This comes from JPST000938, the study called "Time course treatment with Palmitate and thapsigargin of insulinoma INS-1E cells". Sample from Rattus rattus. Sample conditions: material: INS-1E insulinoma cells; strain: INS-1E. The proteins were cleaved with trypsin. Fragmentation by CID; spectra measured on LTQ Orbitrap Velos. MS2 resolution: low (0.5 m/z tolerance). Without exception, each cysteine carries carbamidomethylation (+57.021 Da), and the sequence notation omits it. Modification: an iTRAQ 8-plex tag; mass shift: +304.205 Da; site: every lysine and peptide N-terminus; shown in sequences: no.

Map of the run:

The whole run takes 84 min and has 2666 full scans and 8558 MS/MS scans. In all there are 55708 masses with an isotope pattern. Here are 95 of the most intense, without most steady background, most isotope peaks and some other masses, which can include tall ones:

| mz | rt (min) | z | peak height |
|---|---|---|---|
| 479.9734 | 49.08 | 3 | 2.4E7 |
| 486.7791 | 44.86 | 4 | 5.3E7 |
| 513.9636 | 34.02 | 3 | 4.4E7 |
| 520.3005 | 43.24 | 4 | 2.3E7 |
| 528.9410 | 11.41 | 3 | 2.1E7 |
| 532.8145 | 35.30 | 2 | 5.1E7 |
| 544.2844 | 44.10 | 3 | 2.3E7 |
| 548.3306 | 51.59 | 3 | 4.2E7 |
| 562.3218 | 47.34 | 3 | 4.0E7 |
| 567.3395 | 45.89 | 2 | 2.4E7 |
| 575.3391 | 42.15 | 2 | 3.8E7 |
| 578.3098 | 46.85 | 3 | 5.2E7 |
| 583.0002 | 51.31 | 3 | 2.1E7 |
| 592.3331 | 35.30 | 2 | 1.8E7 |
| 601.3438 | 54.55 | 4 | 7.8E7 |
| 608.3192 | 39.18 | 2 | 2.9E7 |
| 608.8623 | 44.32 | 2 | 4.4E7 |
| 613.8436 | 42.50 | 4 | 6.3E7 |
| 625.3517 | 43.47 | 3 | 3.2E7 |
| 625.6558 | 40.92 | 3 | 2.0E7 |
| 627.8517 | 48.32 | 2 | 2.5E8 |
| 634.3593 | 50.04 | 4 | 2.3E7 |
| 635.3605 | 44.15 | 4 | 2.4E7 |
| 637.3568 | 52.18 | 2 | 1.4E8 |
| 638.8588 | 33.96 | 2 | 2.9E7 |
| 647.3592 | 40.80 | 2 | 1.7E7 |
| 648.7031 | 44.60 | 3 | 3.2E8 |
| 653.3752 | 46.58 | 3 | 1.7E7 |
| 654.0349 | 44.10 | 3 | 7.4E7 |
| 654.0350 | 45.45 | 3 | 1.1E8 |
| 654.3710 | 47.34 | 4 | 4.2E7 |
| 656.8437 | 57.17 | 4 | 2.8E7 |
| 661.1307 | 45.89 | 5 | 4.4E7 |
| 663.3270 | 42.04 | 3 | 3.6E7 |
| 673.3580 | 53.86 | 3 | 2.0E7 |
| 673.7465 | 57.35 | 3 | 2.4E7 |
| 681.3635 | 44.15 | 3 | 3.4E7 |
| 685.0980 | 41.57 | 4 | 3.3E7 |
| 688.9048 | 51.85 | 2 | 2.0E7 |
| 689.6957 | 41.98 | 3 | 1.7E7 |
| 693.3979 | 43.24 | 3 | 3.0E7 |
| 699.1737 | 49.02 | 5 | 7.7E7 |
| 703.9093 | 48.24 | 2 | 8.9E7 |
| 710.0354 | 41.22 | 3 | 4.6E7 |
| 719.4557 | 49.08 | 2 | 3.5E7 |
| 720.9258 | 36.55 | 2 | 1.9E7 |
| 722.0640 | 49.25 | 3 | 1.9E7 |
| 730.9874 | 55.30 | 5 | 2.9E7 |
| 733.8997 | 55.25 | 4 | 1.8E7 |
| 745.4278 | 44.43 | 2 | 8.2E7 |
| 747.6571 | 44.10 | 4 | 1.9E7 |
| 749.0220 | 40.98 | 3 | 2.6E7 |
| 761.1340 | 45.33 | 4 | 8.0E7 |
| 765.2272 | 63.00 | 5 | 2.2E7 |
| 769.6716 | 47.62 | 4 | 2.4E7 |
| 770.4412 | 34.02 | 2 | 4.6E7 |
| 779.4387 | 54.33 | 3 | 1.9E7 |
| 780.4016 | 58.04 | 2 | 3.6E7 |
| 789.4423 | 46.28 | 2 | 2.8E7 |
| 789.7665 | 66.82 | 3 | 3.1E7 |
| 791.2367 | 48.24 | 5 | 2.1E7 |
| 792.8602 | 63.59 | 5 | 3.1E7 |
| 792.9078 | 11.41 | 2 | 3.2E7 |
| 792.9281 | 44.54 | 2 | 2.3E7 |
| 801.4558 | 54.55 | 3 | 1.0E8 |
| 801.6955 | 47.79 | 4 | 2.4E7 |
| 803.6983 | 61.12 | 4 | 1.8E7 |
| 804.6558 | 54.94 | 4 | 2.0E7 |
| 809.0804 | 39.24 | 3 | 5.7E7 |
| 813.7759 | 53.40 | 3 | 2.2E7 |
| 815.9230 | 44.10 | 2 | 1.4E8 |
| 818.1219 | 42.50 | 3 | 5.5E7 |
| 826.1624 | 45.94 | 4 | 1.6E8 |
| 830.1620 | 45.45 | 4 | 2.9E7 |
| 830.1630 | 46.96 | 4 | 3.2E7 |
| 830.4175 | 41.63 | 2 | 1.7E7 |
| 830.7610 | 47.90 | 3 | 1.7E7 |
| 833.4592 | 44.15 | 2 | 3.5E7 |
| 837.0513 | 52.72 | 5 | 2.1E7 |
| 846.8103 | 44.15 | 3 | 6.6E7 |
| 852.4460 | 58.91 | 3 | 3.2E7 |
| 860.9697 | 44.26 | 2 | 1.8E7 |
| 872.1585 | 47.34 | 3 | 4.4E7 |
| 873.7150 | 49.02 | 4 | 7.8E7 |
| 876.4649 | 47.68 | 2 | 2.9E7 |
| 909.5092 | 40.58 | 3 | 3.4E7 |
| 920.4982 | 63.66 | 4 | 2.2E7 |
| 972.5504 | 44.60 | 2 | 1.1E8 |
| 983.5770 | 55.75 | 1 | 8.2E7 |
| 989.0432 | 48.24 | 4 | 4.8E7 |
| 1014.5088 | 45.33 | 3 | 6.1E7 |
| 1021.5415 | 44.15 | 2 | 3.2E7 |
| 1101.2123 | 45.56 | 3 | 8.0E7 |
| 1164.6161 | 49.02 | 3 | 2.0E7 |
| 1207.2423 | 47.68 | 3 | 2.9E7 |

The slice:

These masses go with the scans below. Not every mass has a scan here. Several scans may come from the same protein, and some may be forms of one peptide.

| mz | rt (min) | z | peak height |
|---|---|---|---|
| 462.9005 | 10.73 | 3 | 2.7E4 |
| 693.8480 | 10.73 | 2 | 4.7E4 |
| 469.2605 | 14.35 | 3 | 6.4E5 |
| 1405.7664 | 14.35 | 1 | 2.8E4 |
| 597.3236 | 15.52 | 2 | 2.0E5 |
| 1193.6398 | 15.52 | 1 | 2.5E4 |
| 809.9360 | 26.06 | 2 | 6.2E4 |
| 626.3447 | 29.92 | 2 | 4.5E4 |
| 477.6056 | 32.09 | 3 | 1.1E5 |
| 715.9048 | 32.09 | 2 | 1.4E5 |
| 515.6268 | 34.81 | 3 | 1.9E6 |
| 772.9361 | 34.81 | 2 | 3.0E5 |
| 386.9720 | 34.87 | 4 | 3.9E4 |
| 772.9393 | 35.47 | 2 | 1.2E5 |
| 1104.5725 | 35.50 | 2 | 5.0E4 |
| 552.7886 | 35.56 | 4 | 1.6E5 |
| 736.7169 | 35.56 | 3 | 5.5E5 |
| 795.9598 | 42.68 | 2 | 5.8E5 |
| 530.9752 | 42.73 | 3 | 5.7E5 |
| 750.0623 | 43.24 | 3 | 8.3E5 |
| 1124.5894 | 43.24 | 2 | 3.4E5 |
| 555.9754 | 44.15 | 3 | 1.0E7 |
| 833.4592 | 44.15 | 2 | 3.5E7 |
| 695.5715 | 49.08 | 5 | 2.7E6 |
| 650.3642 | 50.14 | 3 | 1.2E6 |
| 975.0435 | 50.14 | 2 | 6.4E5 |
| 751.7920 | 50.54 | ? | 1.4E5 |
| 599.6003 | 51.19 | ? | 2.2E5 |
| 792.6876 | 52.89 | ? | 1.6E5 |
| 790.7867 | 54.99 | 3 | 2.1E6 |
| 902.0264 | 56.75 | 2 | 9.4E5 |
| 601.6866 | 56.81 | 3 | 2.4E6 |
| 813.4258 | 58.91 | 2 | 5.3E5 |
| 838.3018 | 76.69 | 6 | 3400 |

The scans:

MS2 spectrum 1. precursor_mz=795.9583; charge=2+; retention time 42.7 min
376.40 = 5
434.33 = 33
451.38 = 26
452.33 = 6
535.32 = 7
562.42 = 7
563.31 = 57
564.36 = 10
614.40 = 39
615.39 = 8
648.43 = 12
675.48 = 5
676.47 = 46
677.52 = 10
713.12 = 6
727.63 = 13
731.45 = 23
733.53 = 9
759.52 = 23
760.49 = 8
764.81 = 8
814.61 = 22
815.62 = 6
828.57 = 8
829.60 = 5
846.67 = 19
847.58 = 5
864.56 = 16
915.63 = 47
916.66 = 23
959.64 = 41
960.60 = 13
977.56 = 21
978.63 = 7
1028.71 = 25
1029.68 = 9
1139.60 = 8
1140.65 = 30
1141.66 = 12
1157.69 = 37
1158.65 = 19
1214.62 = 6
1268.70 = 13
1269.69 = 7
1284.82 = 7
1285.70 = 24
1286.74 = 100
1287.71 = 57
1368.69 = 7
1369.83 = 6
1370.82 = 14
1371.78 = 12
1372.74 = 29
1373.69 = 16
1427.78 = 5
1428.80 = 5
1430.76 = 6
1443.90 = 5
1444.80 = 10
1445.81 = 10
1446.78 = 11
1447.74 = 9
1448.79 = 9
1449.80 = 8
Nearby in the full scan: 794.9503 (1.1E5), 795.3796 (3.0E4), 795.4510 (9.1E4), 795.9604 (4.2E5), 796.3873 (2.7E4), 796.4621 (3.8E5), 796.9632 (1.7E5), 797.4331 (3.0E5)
Top candidate: EEITSIYK [secure, 99%]
Protein: GPI inositol-deacylase (Pgap1, Q765A7, Rattus norvegicus)
Explained peaks: 563.31 b_2, 915.63 y_5, 676.47 b_3, 959.64 b_6-H2O, 614.40 y_2, 1157.69 y_7, 434.33 b_1, 1140.65 b_7, 451.38 y_1, 1028.71 y_6, 759.52 b_4-H2O, 916.66 y_5 M+1, 814.61 y_4, 977.56 b_6, 1158.65 y_7 M+1, 864.56 b_5, 727.63 y_3, 960.60 b_6-H2O M+1, 648.43 a_3, 1141.66 b_7 M+1, 564.36 b_2 M+1, 677.52 b_3 M+1, 1029.68 y_6 M+1, 615.39 y_2 M+1, 978.63 b_6 M+1, 535.32 a_2, 452.33 y_1 M+1, 815.62 y_4 M+1

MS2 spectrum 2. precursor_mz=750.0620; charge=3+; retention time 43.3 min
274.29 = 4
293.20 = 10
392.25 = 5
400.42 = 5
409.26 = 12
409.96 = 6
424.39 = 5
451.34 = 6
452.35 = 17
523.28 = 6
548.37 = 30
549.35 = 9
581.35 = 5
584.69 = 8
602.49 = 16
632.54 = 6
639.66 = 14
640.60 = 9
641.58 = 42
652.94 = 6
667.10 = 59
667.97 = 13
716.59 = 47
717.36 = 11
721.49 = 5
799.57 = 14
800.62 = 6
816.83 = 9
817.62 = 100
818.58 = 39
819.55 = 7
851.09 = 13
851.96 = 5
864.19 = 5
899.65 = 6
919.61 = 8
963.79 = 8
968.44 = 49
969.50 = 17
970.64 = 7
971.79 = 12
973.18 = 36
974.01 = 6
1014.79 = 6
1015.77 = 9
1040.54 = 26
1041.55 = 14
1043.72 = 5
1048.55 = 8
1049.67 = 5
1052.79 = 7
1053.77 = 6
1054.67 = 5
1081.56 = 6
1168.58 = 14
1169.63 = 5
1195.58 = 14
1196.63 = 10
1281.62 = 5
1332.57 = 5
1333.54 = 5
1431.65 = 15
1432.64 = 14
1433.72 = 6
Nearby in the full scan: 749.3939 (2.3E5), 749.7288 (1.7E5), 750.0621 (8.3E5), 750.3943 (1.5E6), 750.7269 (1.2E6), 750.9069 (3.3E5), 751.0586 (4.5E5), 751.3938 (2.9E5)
Top candidate: GM[Oxidation]YDGPVYEVPATPK [probable, 90%]
Protein: Dihydropyrimidinase-related protein 1 (Crmp1, A0A8I6A2Y7, Rattus norvegicus)
Explained peaks: 817.62 y_5, 667.10 b_9++, 716.59 b_10++, 818.58 y_5 M+1, 548.37 y_2, 1040.54 b_7, 602.49 b_8++, 1431.65 b_10, 1432.64 b_10 M+1, 799.57 y_5-H2O, 1041.55 b_7 M+1, 851.09 b_13++, 409.26 y_5++, 549.35 y_2 M+1, 451.34 y_1, 800.62 y_5-H2O M+1, 523.28 y_7++, 1332.57 b_9, 1333.54 b_9 M+1

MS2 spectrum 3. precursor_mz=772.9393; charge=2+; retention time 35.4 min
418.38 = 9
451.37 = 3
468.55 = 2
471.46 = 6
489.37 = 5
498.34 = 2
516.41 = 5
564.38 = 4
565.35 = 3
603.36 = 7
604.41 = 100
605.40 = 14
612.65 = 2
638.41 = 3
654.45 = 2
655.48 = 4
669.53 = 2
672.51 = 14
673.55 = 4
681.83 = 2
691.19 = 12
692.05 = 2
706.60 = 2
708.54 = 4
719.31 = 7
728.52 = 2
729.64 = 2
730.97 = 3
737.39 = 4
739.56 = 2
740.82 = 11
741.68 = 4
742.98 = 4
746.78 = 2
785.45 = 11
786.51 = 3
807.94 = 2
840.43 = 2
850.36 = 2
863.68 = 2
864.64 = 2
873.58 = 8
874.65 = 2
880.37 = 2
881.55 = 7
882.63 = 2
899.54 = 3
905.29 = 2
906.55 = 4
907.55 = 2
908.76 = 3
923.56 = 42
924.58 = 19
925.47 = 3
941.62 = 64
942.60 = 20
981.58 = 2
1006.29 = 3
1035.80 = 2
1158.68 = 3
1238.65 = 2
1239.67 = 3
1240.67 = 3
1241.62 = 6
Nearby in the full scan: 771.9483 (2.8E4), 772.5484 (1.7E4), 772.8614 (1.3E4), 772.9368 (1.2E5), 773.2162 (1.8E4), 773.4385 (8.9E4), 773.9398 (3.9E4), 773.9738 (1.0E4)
Top candidate: LADPGDREVLR [secure, 98%]
Protein: Phospholipid scramblase 3 (Plscr3, Q6QBQ4, Rattus norvegicus)
Explained peaks: 604.41 b_3, 941.62 y_8, 923.56 y_8-H2O, 942.60 y_8 M+1, 672.51 y_5, 605.40 b_3 M+1, 418.38 b_1, 873.58 b_6, 489.37 b_2, 516.41 y_4, 564.38 y_10++, 655.48 y_5-NH3, 1240.67 b_9-NH3, 1239.67 b_9-H2O, 1158.68 b_8, 654.45 y_5-H2O, 874.65 b_6 M+1, 498.34 y_4-H2O

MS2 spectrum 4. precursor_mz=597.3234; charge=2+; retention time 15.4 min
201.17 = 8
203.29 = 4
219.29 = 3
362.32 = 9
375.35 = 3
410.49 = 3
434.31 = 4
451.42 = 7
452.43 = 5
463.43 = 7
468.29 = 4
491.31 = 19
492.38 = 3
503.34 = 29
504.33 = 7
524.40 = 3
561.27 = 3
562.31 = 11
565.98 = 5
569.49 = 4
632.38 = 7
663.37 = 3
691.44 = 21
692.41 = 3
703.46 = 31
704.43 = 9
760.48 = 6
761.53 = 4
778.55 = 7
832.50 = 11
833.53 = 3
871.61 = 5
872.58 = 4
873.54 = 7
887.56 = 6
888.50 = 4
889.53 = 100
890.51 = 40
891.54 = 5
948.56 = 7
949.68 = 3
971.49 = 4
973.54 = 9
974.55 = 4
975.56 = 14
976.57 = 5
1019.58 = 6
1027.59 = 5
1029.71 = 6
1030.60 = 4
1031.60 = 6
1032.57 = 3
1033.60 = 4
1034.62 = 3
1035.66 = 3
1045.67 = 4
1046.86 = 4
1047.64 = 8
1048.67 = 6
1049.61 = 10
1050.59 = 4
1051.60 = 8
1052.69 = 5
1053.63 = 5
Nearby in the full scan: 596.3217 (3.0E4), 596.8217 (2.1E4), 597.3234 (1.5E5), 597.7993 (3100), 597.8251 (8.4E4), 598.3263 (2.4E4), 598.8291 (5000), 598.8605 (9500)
Top candidate: GEAESLGAR [secure, 99%]
Protein: Zinc finger translocation associated (Zfta, F1LWF3, Rattus norvegicus)
Explained peaks: 703.46 y_7, 503.34 y_5, 691.44 b_4, 491.31 b_2, 562.31 b_3, 832.50 y_8, 362.32 b_1, 704.43 y_7 M+1, 948.56 b_7, 778.55 b_5, 504.33 y_5 M+1, 463.43 a_2, 632.38 y_6, 873.54 b_6-H2O, 1019.58 b_8, 760.48 b_5-H2O, 891.54 b_6, 761.53 b_5-H2O M+1, 692.41 b_4 M+1, 492.38 b_2 M+1, 949.68 b_7 M+1, 833.53 y_8 M+1

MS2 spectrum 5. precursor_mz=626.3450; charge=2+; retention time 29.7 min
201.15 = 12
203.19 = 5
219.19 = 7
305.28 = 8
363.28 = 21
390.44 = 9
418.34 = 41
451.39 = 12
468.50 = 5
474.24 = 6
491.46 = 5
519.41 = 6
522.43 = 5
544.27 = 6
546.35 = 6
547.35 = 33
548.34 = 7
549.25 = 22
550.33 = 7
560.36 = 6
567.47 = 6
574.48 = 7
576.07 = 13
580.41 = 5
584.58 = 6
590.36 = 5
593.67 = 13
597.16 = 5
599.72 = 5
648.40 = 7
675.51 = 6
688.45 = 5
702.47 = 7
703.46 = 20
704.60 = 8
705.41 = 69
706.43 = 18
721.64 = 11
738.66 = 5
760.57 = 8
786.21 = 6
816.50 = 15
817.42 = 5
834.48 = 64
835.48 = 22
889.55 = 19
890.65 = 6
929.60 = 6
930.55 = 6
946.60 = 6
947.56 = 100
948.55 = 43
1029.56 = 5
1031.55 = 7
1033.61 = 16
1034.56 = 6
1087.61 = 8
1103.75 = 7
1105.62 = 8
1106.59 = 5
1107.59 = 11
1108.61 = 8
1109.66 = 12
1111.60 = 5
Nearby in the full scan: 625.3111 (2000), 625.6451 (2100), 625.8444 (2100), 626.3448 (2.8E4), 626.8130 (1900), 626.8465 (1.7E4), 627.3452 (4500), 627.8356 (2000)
Top candidate: LEGVGESTR [secure, 99%]
Protein: NADPH:adrenodoxin oxidoreductase, mitochondrial (Fdxr, P56522, Rattus norvegicus)
Explained peaks: 705.41 y_7, 834.48 y_8, 418.34 b_1, 547.35 b_2, 835.48 y_8 M+1, 549.25 y_5, 363.28 y_3, 703.46 b_4, 889.55 b_6, 706.43 y_7 M+1, 816.50 y_8-H2O, 390.44 a_1, 760.57 b_5, 704.60 b_4 M+1, 548.34 b_2 M+1, 648.40 y_6, 550.33 y_5 M+1, 675.51 a_4, 474.24 y_4-H2O, 519.41 a_2, 890.65 b_6 M+1, 688.45 y_7-NH3

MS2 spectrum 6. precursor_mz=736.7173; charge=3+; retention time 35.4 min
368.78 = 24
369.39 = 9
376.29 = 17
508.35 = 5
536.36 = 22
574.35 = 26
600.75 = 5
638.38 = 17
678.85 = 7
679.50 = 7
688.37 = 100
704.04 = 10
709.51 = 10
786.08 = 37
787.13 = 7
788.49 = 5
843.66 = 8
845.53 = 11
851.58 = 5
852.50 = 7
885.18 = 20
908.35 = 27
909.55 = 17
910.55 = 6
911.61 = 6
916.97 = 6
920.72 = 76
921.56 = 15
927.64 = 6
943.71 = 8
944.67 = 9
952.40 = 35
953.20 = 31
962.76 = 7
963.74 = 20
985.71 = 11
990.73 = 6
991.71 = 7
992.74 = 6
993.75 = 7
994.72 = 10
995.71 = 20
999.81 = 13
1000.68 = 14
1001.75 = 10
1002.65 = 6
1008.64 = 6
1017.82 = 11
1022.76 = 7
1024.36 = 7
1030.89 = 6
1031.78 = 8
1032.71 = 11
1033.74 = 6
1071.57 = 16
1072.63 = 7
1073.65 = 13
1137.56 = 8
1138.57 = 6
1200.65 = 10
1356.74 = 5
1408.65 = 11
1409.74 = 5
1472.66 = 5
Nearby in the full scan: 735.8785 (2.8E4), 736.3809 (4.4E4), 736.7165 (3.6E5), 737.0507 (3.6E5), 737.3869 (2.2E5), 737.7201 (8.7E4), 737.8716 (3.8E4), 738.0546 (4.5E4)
Top candidate: AM[Oxidation]DTLGVEYGDKER [secure, 99%]
Protein: Guanine nucleotide-binding protein G(o) subunit alpha (Gnao1, P59215, Rattus norvegicus)
Explained peaks: 786.08 y_11++, 368.78 y_3++, 536.36 y_6++, 638.38 b_3, 376.29 b_1, 1071.57 y_6, 1017.82 b_13++, 1200.65 y_7, 843.66 y_12++, 1137.56 b_8, 678.85 y_9++, 1072.63 y_6 M+1, 852.50 b_5, 1138.57 b_8 M+1, 916.97 y_13++, 1472.66 b_11, 1356.74 y_9, 600.75 y_7++, 851.58 y_4

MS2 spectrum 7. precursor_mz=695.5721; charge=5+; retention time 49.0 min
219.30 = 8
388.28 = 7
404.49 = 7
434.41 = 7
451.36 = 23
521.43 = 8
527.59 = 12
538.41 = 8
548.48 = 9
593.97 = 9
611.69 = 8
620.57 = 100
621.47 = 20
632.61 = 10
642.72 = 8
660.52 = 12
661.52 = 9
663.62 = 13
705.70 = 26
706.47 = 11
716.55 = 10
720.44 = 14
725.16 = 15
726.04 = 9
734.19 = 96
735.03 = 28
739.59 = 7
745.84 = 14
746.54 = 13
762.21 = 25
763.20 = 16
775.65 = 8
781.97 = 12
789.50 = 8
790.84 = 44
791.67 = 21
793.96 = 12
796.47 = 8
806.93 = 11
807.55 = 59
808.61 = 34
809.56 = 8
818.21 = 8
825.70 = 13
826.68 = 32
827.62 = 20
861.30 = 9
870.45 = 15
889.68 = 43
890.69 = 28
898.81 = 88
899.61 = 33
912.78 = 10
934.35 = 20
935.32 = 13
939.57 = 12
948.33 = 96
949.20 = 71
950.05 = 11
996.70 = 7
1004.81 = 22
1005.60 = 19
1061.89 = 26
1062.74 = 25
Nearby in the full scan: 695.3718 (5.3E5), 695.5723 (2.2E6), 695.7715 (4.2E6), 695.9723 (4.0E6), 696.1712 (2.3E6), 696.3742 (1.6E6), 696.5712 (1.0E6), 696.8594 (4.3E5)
Top candidate: EGNDLYHEM[Oxidation]IESGVINLKDAT[Dehydrated]SK [favoured, 65%]; alternatively EGNDLYHEM[Oxidation]IESGVINLKD[Dehydrated]ATSK [outside chance, 15%]; alternatively EGNDLYH[Oxidation]EMIESGVINLKDAT[Dehydrated]SK [outside chance, 5%]
The doubt is over which residue is modified.
Protein: ATP synthase F(1) complex catalytic subunit beta, mitochondrial (Atp5f1b, P10719, Rattus norvegicus)
Explained peaks for the first candidate: 620.57 y_6++, 948.33 b_14++, 734.19 y_8++, 898.81 b_13++, 807.55 y_5, 790.84 y_9++, 889.68 b_13-H2O++, 808.61 y_5 M+1, 826.68 b_11++, 1061.89 b_16++, 705.70 b_9++, 762.21 b_10++, 451.36 y_1, 1004.81 b_15++, 720.44 b_4, 538.41 y_2, 789.50 y_5-H2O, 521.43 y_2-NH3, 404.49 y_5++, 996.70 b_6

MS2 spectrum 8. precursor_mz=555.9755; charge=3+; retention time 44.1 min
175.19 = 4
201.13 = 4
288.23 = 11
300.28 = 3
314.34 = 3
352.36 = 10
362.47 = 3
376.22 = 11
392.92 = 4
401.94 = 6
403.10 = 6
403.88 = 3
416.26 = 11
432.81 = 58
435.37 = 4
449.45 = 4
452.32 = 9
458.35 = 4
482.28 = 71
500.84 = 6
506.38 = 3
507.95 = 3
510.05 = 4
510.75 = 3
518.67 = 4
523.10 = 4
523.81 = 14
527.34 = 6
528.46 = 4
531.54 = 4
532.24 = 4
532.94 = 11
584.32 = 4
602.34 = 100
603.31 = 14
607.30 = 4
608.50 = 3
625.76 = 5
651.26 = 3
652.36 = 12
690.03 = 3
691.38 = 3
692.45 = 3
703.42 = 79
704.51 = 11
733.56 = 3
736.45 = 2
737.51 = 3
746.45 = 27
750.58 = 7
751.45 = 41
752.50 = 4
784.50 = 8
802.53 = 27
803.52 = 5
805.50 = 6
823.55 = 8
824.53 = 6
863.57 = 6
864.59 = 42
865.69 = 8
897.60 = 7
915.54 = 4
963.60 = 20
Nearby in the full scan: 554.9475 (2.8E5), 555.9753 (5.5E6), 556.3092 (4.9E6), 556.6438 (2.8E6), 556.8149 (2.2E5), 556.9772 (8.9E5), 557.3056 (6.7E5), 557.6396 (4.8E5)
Top candidate: M[Oxidation]AEVLVTGEQLR [secure, 99%]
Protein: DEP domain containing MTOR-interacting protein (Deptor, F1M8Y4, Rattus norvegicus)
Explained peaks: 602.34 y_5, 703.42 y_6, 482.28 b_6++, 432.81 b_5++, 864.59 b_5, 751.45 b_4, 802.53 y_7, 746.45 b_11++, 963.60 b_6, 523.81 b_7-H2O++, 603.31 y_5 M+1, 652.36 b_3, 532.94 b_7++, 416.26 y_3, 376.22 b_4++, 288.23 y_2, 704.51 y_6 M+1, 352.36 y_6++, 452.32 b_1, 865.69 b_5 M+1, 784.50 y_7-H2O, 897.60 y_8-H2O, 401.94 y_7++, 527.34 y_4-H2O, 803.52 y_7 M+1, 752.50 b_4 M+1, 458.35 y_8++, 175.19 y_1, 584.32 y_5-H2O, 915.54 y_8, 690.03 b_10++, 507.95 y_9++

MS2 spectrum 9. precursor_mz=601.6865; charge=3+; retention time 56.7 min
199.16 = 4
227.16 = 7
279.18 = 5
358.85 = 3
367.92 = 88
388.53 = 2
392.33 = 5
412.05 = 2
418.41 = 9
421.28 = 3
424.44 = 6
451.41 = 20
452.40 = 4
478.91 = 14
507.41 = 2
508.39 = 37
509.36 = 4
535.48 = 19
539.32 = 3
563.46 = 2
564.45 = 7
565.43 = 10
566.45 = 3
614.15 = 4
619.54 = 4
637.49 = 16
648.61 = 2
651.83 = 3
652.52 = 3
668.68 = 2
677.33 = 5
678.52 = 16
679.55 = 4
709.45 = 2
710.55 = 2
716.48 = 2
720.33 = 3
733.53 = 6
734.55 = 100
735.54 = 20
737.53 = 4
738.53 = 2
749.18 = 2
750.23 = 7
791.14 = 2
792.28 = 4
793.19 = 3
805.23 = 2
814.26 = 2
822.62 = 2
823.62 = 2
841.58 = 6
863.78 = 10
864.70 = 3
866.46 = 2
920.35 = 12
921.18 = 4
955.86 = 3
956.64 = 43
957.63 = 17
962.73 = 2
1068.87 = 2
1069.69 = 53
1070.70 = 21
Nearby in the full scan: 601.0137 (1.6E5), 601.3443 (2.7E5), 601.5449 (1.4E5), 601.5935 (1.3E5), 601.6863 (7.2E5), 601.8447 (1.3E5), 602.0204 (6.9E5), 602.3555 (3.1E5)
Top candidate: LFLYDLPEGK [secure, 99%]
Protein: Serine/threonine-protein kinase MRCK beta (Cdc42bpb, Q7TT49, Rattus norvegicus)
Explained peaks: 734.55 y_4, 367.92 y_4++, 1069.69 b_6, 956.64 b_5, 508.39 y_2, 1070.70 b_6 M+1, 451.41 y_1, 735.54 y_4 M+1, 535.48 b_6++, 957.63 b_5 M+1, 637.49 y_3, 678.52 b_3, 478.91 b_5++, 565.43 b_2, 418.41 b_1, 841.58 b_4, 424.44 y_5++, 679.55 b_3 M+1, 509.36 y_2 M+1, 619.54 y_3-H2O, 452.40 y_1 M+1, 566.45 b_2 M+1, 716.48 y_4-H2O, 563.46 y_7++, 962.73 y_6

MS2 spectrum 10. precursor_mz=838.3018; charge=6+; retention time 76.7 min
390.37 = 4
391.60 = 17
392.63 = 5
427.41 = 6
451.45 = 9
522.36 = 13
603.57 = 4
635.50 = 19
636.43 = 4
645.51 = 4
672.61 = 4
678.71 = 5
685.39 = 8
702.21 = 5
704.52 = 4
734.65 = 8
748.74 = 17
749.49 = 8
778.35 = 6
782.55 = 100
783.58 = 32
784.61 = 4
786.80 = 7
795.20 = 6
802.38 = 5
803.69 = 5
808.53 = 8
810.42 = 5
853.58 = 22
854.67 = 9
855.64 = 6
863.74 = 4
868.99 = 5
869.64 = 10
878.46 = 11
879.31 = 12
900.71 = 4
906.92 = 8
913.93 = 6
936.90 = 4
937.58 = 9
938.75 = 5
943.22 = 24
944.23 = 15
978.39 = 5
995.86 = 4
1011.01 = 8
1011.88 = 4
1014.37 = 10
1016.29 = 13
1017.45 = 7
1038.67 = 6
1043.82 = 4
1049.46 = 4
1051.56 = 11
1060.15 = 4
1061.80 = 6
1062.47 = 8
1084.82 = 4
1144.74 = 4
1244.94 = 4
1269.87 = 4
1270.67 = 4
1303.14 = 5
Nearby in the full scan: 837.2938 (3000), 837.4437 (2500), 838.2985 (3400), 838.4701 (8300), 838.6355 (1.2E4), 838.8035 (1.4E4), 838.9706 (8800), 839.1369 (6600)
Top candidate: QFAPIHAEAPEFIEM[Oxidation]SVEQEILVTGIKVVDLLAPYAK [probable, 90%]
Protein: ATP synthase F(1) complex catalytic subunit beta, mitochondrial (Atp5f1b, P10719, Rattus norvegicus)
Explained peaks: 782.55 y_4, 783.58 y_4 M+1, 943.22 b_14++, 853.58 y_5, 635.50 b_9++, 748.74 b_11++ or b_4, 522.36 y_2, 1051.56 b_7-H2O, 878.46 b_13++, 869.64 b_13-H2O++, 854.67 y_5 M+1, 451.45 y_1, 685.39 y_3, 1269.87 b_9

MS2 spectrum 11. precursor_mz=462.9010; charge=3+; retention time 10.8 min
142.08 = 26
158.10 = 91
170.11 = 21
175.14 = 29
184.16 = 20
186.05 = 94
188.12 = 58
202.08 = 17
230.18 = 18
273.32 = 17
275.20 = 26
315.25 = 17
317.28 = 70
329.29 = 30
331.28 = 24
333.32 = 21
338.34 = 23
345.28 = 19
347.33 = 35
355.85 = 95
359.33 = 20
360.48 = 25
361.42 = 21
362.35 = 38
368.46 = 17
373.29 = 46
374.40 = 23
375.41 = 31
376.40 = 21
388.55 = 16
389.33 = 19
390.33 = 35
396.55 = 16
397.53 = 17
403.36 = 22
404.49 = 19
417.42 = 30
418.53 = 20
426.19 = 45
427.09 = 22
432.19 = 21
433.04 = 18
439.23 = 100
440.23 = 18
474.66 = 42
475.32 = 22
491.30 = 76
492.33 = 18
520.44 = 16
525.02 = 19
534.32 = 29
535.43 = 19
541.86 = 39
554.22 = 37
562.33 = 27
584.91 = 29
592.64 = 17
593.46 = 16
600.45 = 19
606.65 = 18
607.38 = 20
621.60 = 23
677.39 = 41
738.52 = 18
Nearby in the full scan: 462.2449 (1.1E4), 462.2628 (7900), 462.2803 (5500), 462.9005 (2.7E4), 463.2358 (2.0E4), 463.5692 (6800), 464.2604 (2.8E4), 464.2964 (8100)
Top candidate: GEADRDTYR [secure, 99%]
Protein: Small ribosomal subunit protein eS10 (Rps10, P63326, Rattus norvegicus)
Explained peaks: 439.23 y_3, 355.85 y_5++, 491.30 b_2, 474.66 b_6++, 677.39 b_4, 362.35 b_1, 554.22 y_4, 417.42 b_5++, 534.32 a_3, 175.14 y_1, 562.33 b_3, 338.34 y_2, 492.33 b_2 M+1, 440.23 y_3 M+1

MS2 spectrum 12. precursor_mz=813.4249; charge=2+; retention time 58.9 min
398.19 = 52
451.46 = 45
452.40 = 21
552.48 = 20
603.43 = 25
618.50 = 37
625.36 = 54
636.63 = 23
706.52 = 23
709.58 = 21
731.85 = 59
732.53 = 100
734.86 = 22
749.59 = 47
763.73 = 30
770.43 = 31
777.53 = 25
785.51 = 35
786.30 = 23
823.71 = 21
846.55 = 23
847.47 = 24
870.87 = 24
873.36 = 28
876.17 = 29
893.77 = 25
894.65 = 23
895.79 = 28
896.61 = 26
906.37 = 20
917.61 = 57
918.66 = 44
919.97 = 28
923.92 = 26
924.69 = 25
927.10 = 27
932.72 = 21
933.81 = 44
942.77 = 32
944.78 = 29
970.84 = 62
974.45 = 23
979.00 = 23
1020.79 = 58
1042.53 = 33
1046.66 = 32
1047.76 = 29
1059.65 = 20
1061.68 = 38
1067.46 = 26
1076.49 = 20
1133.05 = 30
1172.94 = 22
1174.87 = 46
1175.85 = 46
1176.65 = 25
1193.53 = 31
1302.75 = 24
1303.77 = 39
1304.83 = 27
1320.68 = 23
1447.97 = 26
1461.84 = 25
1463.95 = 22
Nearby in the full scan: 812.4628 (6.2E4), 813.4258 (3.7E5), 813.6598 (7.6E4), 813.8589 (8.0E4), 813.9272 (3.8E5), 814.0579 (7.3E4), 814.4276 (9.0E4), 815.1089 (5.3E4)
Top candidate: M[Oxidation]ETPDSGHK [outside chance, 35%]
Protein: Deformed epidermal autoregulatory factor 1 homolog (Deaf1, A6HXU0, Rattus norvegicus), if the peptide is right
Explained peaks: 732.53 y_4, 1174.87 y_8, 451.46 y_1, 944.78 y_6, 847.47 y_5

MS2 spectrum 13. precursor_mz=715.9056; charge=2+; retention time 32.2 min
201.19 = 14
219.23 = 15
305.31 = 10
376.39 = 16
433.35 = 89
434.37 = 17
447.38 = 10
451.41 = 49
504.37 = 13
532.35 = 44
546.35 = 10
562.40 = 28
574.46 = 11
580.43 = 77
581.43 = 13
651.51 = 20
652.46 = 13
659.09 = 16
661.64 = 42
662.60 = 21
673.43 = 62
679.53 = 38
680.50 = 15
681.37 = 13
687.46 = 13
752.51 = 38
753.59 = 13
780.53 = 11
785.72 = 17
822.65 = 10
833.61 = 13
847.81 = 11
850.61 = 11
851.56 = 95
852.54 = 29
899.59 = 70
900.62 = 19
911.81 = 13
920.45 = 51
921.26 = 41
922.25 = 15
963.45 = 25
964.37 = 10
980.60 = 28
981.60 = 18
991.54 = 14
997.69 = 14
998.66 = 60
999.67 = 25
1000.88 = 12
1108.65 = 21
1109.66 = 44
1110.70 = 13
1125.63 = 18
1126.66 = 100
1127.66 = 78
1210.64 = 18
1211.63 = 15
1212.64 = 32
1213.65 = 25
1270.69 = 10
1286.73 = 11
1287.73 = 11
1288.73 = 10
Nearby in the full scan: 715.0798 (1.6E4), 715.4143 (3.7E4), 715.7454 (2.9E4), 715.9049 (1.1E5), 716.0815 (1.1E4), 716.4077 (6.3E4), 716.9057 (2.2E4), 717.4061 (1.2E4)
Top candidate: QVFGDEK [probable, 95%]
Protein: Palmitoyltransferase (Zdhhc20, E9PT74, Rattus norvegicus)
Explained peaks: 851.56 b_5, 433.35 b_1, 580.43 y_2, 899.59 y_5, 998.66 y_6, 451.41 y_1, 532.35 b_2, 679.53 b_3, 752.51 y_4, 852.54 b_5 M+1, 980.60 b_6, 562.40 y_2-H2O, 999.67 y_6 M+1, 651.51 a_3, 900.62 y_5 M+1, 680.50 b_3 M+1, 504.37 a_2, 581.43 y_2 M+1, 753.59 y_4 M+1, 833.61 b_5-H2O

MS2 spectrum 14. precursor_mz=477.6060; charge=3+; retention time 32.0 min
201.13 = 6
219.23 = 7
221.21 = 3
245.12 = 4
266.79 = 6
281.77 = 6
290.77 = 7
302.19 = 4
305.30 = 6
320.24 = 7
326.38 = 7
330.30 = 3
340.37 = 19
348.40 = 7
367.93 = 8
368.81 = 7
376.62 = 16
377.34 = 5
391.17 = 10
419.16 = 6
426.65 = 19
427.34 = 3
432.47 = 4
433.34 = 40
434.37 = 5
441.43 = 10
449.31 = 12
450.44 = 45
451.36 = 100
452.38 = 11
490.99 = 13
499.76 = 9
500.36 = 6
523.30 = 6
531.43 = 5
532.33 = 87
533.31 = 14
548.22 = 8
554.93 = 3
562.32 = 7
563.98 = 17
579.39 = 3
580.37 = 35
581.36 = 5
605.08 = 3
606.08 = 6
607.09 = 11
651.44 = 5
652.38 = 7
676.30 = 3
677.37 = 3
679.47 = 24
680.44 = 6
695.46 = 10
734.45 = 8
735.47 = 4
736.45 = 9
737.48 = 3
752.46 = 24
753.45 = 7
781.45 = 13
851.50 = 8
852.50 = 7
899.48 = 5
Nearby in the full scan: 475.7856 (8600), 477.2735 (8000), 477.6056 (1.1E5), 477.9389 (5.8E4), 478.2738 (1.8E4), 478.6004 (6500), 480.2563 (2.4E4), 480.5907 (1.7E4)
The same neutral mass as scan 13, in a different charge state and at about the same time. Recurring here: that scan's b_1, b_2, b_3, b_5, y_1, y_2, y_4 and y_5.
Top candidate: QVFGDEK [secure, 99%]
Protein: Palmitoyltransferase (Zdhhc20, E9PT74, Rattus norvegicus)
Explained peaks: 451.36 y_1, 532.33 b_2, 450.44 y_5++, 433.34 b_1, 580.37 y_2, 752.46 y_4, 679.47 b_3, 426.65 b_5++, 340.37 b_3++, 376.62 y_4++, 533.31 b_2 M+1, 490.99 b_6++ or y_6-H2O++, 452.38 y_1 M+1, 695.46 y_3, 441.43 y_5-H2O++, 736.45 b_4, 499.76 y_6++, 367.93 y_4-H2O++, 734.45 y_4-H2O, 851.50 b_5, 290.77 y_2++, 753.45 y_4 M+1, 680.44 b_3 M+1, 581.36 y_2 M+1, 651.44 a_3, 899.48 y_5, 735.47 y_4-H2O M+1, 737.48 b_4 M+1

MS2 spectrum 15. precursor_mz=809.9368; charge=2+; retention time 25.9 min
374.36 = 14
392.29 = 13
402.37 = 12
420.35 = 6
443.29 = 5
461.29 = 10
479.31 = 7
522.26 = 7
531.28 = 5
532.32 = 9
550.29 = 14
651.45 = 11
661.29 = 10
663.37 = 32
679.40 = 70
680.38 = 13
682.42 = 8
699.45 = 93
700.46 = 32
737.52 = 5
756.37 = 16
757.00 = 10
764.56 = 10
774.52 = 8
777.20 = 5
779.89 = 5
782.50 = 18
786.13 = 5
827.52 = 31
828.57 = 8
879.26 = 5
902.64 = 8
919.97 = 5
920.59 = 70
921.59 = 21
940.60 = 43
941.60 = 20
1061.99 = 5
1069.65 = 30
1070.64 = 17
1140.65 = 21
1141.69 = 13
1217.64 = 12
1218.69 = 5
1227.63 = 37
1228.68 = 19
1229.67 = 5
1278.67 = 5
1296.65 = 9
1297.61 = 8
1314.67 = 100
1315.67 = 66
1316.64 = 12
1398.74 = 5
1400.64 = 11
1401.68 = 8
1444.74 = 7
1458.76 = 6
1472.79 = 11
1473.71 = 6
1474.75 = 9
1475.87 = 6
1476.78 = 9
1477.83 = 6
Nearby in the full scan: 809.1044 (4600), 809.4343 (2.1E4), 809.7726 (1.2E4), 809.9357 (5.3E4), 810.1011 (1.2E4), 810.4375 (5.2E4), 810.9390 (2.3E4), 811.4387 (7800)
Top candidate: SSAEIQPAEQVR [secure, 99%]
Protein: Erythrocyte membrane protein band 4.1-like 2 (Epb41l2, A0A0G2K162, Rattus norvegicus)
Explained peaks: 699.45 y_6, 920.59 b_6, 679.40 b_4, 940.60 y_8, 1227.63 y_11, 700.46 y_6 M+1, 827.52 y_7, 1069.65 y_9, 1140.65 y_10, 921.59 b_6 M+1, 941.60 y_8 M+1, 1228.68 y_11 M+1, 550.29 b_3, 392.29 b_1, 680.38 b_4 M+1, 1141.69 y_10 M+1, 1217.64 b_9, 402.37 y_3, 651.45 a_4, 461.29 b_2-H2O, 764.56 a_5, 661.29 b_4-H2O, 532.32 b_3-H2O, 682.42 y_6-NH3, 828.57 y_7 M+1, 774.52 b_5-H2O, 902.64 b_6-H2O, 1444.74 b_11, 522.26 a_3, 479.31 b_2, 1218.69 b_9 M+1, 531.28 y_4

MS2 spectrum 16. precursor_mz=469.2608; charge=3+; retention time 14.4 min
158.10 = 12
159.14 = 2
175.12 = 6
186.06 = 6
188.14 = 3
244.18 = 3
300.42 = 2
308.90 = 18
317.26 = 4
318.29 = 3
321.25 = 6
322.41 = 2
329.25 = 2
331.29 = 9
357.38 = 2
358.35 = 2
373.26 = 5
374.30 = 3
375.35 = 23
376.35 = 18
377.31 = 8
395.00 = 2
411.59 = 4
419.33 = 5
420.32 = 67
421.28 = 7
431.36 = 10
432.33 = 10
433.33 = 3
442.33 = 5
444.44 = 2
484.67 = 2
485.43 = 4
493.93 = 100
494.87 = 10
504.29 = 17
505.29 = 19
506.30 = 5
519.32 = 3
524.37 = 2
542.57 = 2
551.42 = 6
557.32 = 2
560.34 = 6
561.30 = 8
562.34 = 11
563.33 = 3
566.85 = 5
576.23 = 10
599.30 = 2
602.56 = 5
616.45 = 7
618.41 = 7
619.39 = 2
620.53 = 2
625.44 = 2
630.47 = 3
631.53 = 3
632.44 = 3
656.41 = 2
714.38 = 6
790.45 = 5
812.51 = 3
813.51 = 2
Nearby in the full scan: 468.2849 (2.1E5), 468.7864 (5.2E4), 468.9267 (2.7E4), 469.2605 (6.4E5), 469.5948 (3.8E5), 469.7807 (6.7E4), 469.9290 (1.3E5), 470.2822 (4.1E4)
Top candidate: DVGVDREGVR [probable, 85%]
Protein: Queuosine 5'-phosphate N-glycosylase/hydrolase (Qng1, A6KAK3, Rattus norvegicus)
Explained peaks: 493.93 y_9++, 420.32 b_1, 308.90 y_5++, 158.10 y_1-NH3, 331.29 y_3, 421.28 b_1 M+1, 175.12 y_1, 790.45 b_5, 566.85 b_8++, 442.33 y_4-H2O, 519.32 b_2

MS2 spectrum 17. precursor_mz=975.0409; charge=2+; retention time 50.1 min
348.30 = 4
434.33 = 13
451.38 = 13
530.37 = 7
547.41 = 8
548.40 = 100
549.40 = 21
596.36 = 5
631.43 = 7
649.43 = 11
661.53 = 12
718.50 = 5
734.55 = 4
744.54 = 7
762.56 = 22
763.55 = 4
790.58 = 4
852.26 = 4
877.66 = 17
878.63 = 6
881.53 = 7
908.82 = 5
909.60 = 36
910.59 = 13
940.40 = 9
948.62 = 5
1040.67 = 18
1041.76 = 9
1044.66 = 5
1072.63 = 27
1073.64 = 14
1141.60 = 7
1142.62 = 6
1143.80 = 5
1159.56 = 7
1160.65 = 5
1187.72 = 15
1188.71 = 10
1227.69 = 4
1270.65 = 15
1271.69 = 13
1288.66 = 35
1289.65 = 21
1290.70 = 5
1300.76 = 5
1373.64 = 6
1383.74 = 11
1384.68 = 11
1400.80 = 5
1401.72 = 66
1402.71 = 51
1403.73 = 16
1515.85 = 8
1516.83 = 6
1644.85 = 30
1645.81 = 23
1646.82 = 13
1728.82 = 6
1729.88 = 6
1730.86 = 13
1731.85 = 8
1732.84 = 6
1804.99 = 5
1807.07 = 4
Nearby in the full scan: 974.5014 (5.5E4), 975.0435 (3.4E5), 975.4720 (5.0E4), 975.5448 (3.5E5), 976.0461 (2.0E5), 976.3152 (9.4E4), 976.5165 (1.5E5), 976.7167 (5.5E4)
Top candidate: ENTLFYSEIPK [secure, 99%]
Protein: dipeptidyl-peptidase IV (Dpp8, A6J5D8, Rattus norvegicus)
Explained peaks: 548.40 y_2 or b_2, 1401.72 y_9 or b_9, 909.60 b_5, 1288.66 b_8, 1072.63 b_6, 762.56 b_4, 1289.65 b_8 M+1, 1040.67 y_6, 877.66 y_5, 1270.65 b_8-H2O, 1187.72 y_7, 1073.64 b_6 M+1, 451.38 y_1, 910.59 b_5 M+1, 434.33 b_1, 661.53 y_3, 1383.74 b_9-H2O, 649.43 b_3, 1384.68 b_9-H2O M+1, 1188.71 y_7 M+1, 1041.76 y_6 M+1, 1515.85 y_10, 1159.56 b_7, 1141.60 b_7-H2O, 530.37 b_2-H2O, 881.53 a_5, 744.54 b_4-H2O, 631.43 b_3-H2O, 1516.83 y_10 M+1, 878.63 y_5 M+1, 1160.65 b_7 M+1, 1044.66 a_6, 1300.76 y_8, 734.55 a_4, 763.55 b_4 M+1, 790.58 y_4

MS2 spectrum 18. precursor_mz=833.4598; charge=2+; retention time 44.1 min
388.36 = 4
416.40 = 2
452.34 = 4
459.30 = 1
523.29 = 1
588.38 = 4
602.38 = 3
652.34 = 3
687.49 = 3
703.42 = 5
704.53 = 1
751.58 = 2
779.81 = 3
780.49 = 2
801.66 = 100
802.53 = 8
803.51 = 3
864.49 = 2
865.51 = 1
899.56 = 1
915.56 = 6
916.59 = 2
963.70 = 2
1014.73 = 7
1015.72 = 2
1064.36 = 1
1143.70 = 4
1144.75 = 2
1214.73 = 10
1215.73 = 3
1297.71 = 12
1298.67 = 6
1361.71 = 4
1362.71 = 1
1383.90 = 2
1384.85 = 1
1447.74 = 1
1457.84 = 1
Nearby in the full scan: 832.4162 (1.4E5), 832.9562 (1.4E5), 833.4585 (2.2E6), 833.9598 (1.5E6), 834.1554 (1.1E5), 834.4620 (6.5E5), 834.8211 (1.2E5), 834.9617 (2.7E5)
The same neutral mass as scan 8, at another charge and at about the same time. The peaks in common include that scan's b_3, b_4, b_5, b_6, y_3, y_5, y_6 and y_8.
Top candidate: M[Oxidation]AEVLVTGEQLR [secure, 99%]
Protein: DEP domain containing MTOR-interacting protein (Deptor, F1M8Y4, Rattus norvegicus)
Explained peaks: 1214.73 y_11, 1014.73 y_9, 915.56 y_8, 703.42 y_6, 1143.70 y_10, 1361.71 b_10-NH3, 452.34 b_1, 1215.73 y_11 M+1, 602.38 y_5, 652.34 b_3, 963.70 b_6, 751.58 b_4, 1015.72 y_9 M+1, 864.49 b_5, 416.40 y_3, 916.59 y_8 M+1, 1144.75 y_10 M+1, 1362.71 b_10-NH3 M+1, 865.51 b_5 M+1, 704.53 y_6 M+1

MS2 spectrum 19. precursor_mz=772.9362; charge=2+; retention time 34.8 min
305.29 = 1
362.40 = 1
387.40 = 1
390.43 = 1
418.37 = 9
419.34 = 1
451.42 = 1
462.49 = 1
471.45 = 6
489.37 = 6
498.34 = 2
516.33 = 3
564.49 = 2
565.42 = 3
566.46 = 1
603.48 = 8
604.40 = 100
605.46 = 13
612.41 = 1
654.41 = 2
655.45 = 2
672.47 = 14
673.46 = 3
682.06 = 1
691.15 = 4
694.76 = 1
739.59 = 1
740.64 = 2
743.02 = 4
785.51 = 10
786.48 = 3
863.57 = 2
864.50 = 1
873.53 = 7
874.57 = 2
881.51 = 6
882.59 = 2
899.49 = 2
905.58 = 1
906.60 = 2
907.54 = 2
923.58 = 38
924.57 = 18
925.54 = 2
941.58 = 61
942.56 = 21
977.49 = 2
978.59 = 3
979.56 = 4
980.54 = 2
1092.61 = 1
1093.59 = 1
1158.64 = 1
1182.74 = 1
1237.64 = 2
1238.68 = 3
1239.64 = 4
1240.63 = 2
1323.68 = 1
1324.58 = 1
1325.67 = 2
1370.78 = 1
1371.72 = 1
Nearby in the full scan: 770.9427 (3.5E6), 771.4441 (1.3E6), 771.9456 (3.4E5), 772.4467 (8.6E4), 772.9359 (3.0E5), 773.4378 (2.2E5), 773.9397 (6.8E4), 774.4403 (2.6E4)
Same precursor as scan 3. The peaks in common include scan 3's b_2, b_3, b_6, b_8, y_4, y_5, y_8 and y_10++.
Top candidate: LADPGDREVLR [secure, 99%]
Protein: Phospholipid scramblase 3 (Plscr3, Q6QBQ4, Rattus norvegicus)
Explained peaks: 604.40 b_3, 941.58 y_8, 923.58 y_8-H2O, 942.56 y_8 M+1, 672.47 y_5, 605.46 b_3 M+1, 418.37 b_1, 873.53 b_6, 489.37 b_2, 1239.64 b_9-H2O, 516.33 y_4, 655.45 y_5-NH3, 564.49 y_10++, 654.41 y_5-H2O, 874.57 b_6 M+1, 1370.78 b_10, 419.34 b_1 M+1, 1371.72 b_10 M+1, 1158.64 b_8

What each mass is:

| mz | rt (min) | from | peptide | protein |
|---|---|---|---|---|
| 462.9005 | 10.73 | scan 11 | GEADRDTYR | Rps10 |
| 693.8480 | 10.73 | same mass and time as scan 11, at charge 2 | GEADRDTYR | Rps10 |
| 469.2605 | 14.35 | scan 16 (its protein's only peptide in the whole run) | DVGVDREGVR | Qng1 (rests on one peptide) |
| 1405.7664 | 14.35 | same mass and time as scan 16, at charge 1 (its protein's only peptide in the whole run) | DVGVDREGVR | Qng1 (rests on one peptide) |
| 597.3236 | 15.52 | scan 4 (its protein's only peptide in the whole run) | GEAESLGAR | Zfta (rests on one peptide) |
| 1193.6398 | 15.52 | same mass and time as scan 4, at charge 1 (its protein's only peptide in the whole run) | GEAESLGAR | Zfta (rests on one peptide) |
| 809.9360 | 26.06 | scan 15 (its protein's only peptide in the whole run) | SSAEIQPAEQVR | Epb41l2 (rests on one peptide) |
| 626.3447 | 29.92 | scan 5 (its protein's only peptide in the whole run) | LEGVGESTR | Fdxr (rests on one peptide) |
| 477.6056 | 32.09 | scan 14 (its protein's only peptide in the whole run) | QVFGDEK | Zdhhc20 (rests on one peptide) |
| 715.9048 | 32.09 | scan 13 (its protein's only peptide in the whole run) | QVFGDEK | Zdhhc20 (rests on one peptide) |
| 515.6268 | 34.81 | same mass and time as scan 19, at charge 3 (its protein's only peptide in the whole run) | LADPGDREVLR | Plscr3 (rests on one peptide) |
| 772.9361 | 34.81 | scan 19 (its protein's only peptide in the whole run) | LADPGDREVLR | Plscr3 (rests on one peptide) |
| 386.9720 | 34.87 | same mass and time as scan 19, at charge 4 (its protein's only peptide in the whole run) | LADPGDREVLR | Plscr3 (rests on one peptide) |
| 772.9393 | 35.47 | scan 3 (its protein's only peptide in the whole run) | LADPGDREVLR | Plscr3 (rests on one peptide) |
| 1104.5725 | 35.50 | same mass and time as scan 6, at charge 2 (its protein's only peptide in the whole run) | AM[Oxidation]DTLGVEYGDKER | Gnao1 (rests on one peptide) |
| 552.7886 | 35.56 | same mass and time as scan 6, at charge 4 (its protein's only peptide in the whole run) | AM[Oxidation]DTLGVEYGDKER | Gnao1 (rests on one peptide) |
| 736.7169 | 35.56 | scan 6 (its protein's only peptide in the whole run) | AM[Oxidation]DTLGVEYGDKER | Gnao1 (rests on one peptide) |
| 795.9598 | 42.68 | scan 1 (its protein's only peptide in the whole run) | EEITSIYK | Pgap1 (rests on one peptide) |
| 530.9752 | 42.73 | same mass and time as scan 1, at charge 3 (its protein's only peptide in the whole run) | EEITSIYK | Pgap1 (rests on one peptide) |
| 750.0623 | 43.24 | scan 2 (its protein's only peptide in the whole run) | GM[Oxidation]YDGPVYEVPATPK | Crmp1 (rests on one peptide) |
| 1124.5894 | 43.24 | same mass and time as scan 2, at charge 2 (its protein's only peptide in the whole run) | GM[Oxidation]YDGPVYEVPATPK | Crmp1 (rests on one peptide) |
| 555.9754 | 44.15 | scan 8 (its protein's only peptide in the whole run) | M[Oxidation]AEVLVTGEQLR | Deptor (rests on one peptide) |
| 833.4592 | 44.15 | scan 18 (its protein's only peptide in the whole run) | M[Oxidation]AEVLVTGEQLR | Deptor (rests on one peptide) |
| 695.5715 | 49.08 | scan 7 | EGNDLYHEM[Oxidation]IESGVINLKDAT[Dehydrated]SK (site uncertain) | Atp5f1b |
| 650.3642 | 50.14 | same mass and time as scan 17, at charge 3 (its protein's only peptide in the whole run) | ENTLFYSEIPK | Dpp8 (rests on one peptide) |
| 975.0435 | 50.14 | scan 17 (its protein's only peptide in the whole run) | ENTLFYSEIPK | Dpp8 (rests on one peptide) |
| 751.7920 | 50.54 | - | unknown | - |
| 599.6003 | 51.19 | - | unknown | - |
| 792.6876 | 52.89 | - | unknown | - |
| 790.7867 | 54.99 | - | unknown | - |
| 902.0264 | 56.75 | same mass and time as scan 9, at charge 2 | LFLYDLPEGK | Cdc42bpb |
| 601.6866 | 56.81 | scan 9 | LFLYDLPEGK | Cdc42bpb |
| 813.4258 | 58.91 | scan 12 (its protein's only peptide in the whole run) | M[Oxidation]ETPDSGHK (only a guess) | Deaf1, if the peptide is right (rests on one peptide) |
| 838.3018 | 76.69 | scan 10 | QFAPIHAEAPEFIEM[Oxidation]SVEQEILVTGIKVVDLLAPYAK | Atp5f1b |

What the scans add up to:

- Scans 7 and 10: 2 peptides of ATP synthase F(1) complex catalytic subunit beta, mitochondrial (Atp5f1b, P10719, Rattus norvegicus). These scans cover residues 162-198 and 242-264 of its 529 residues.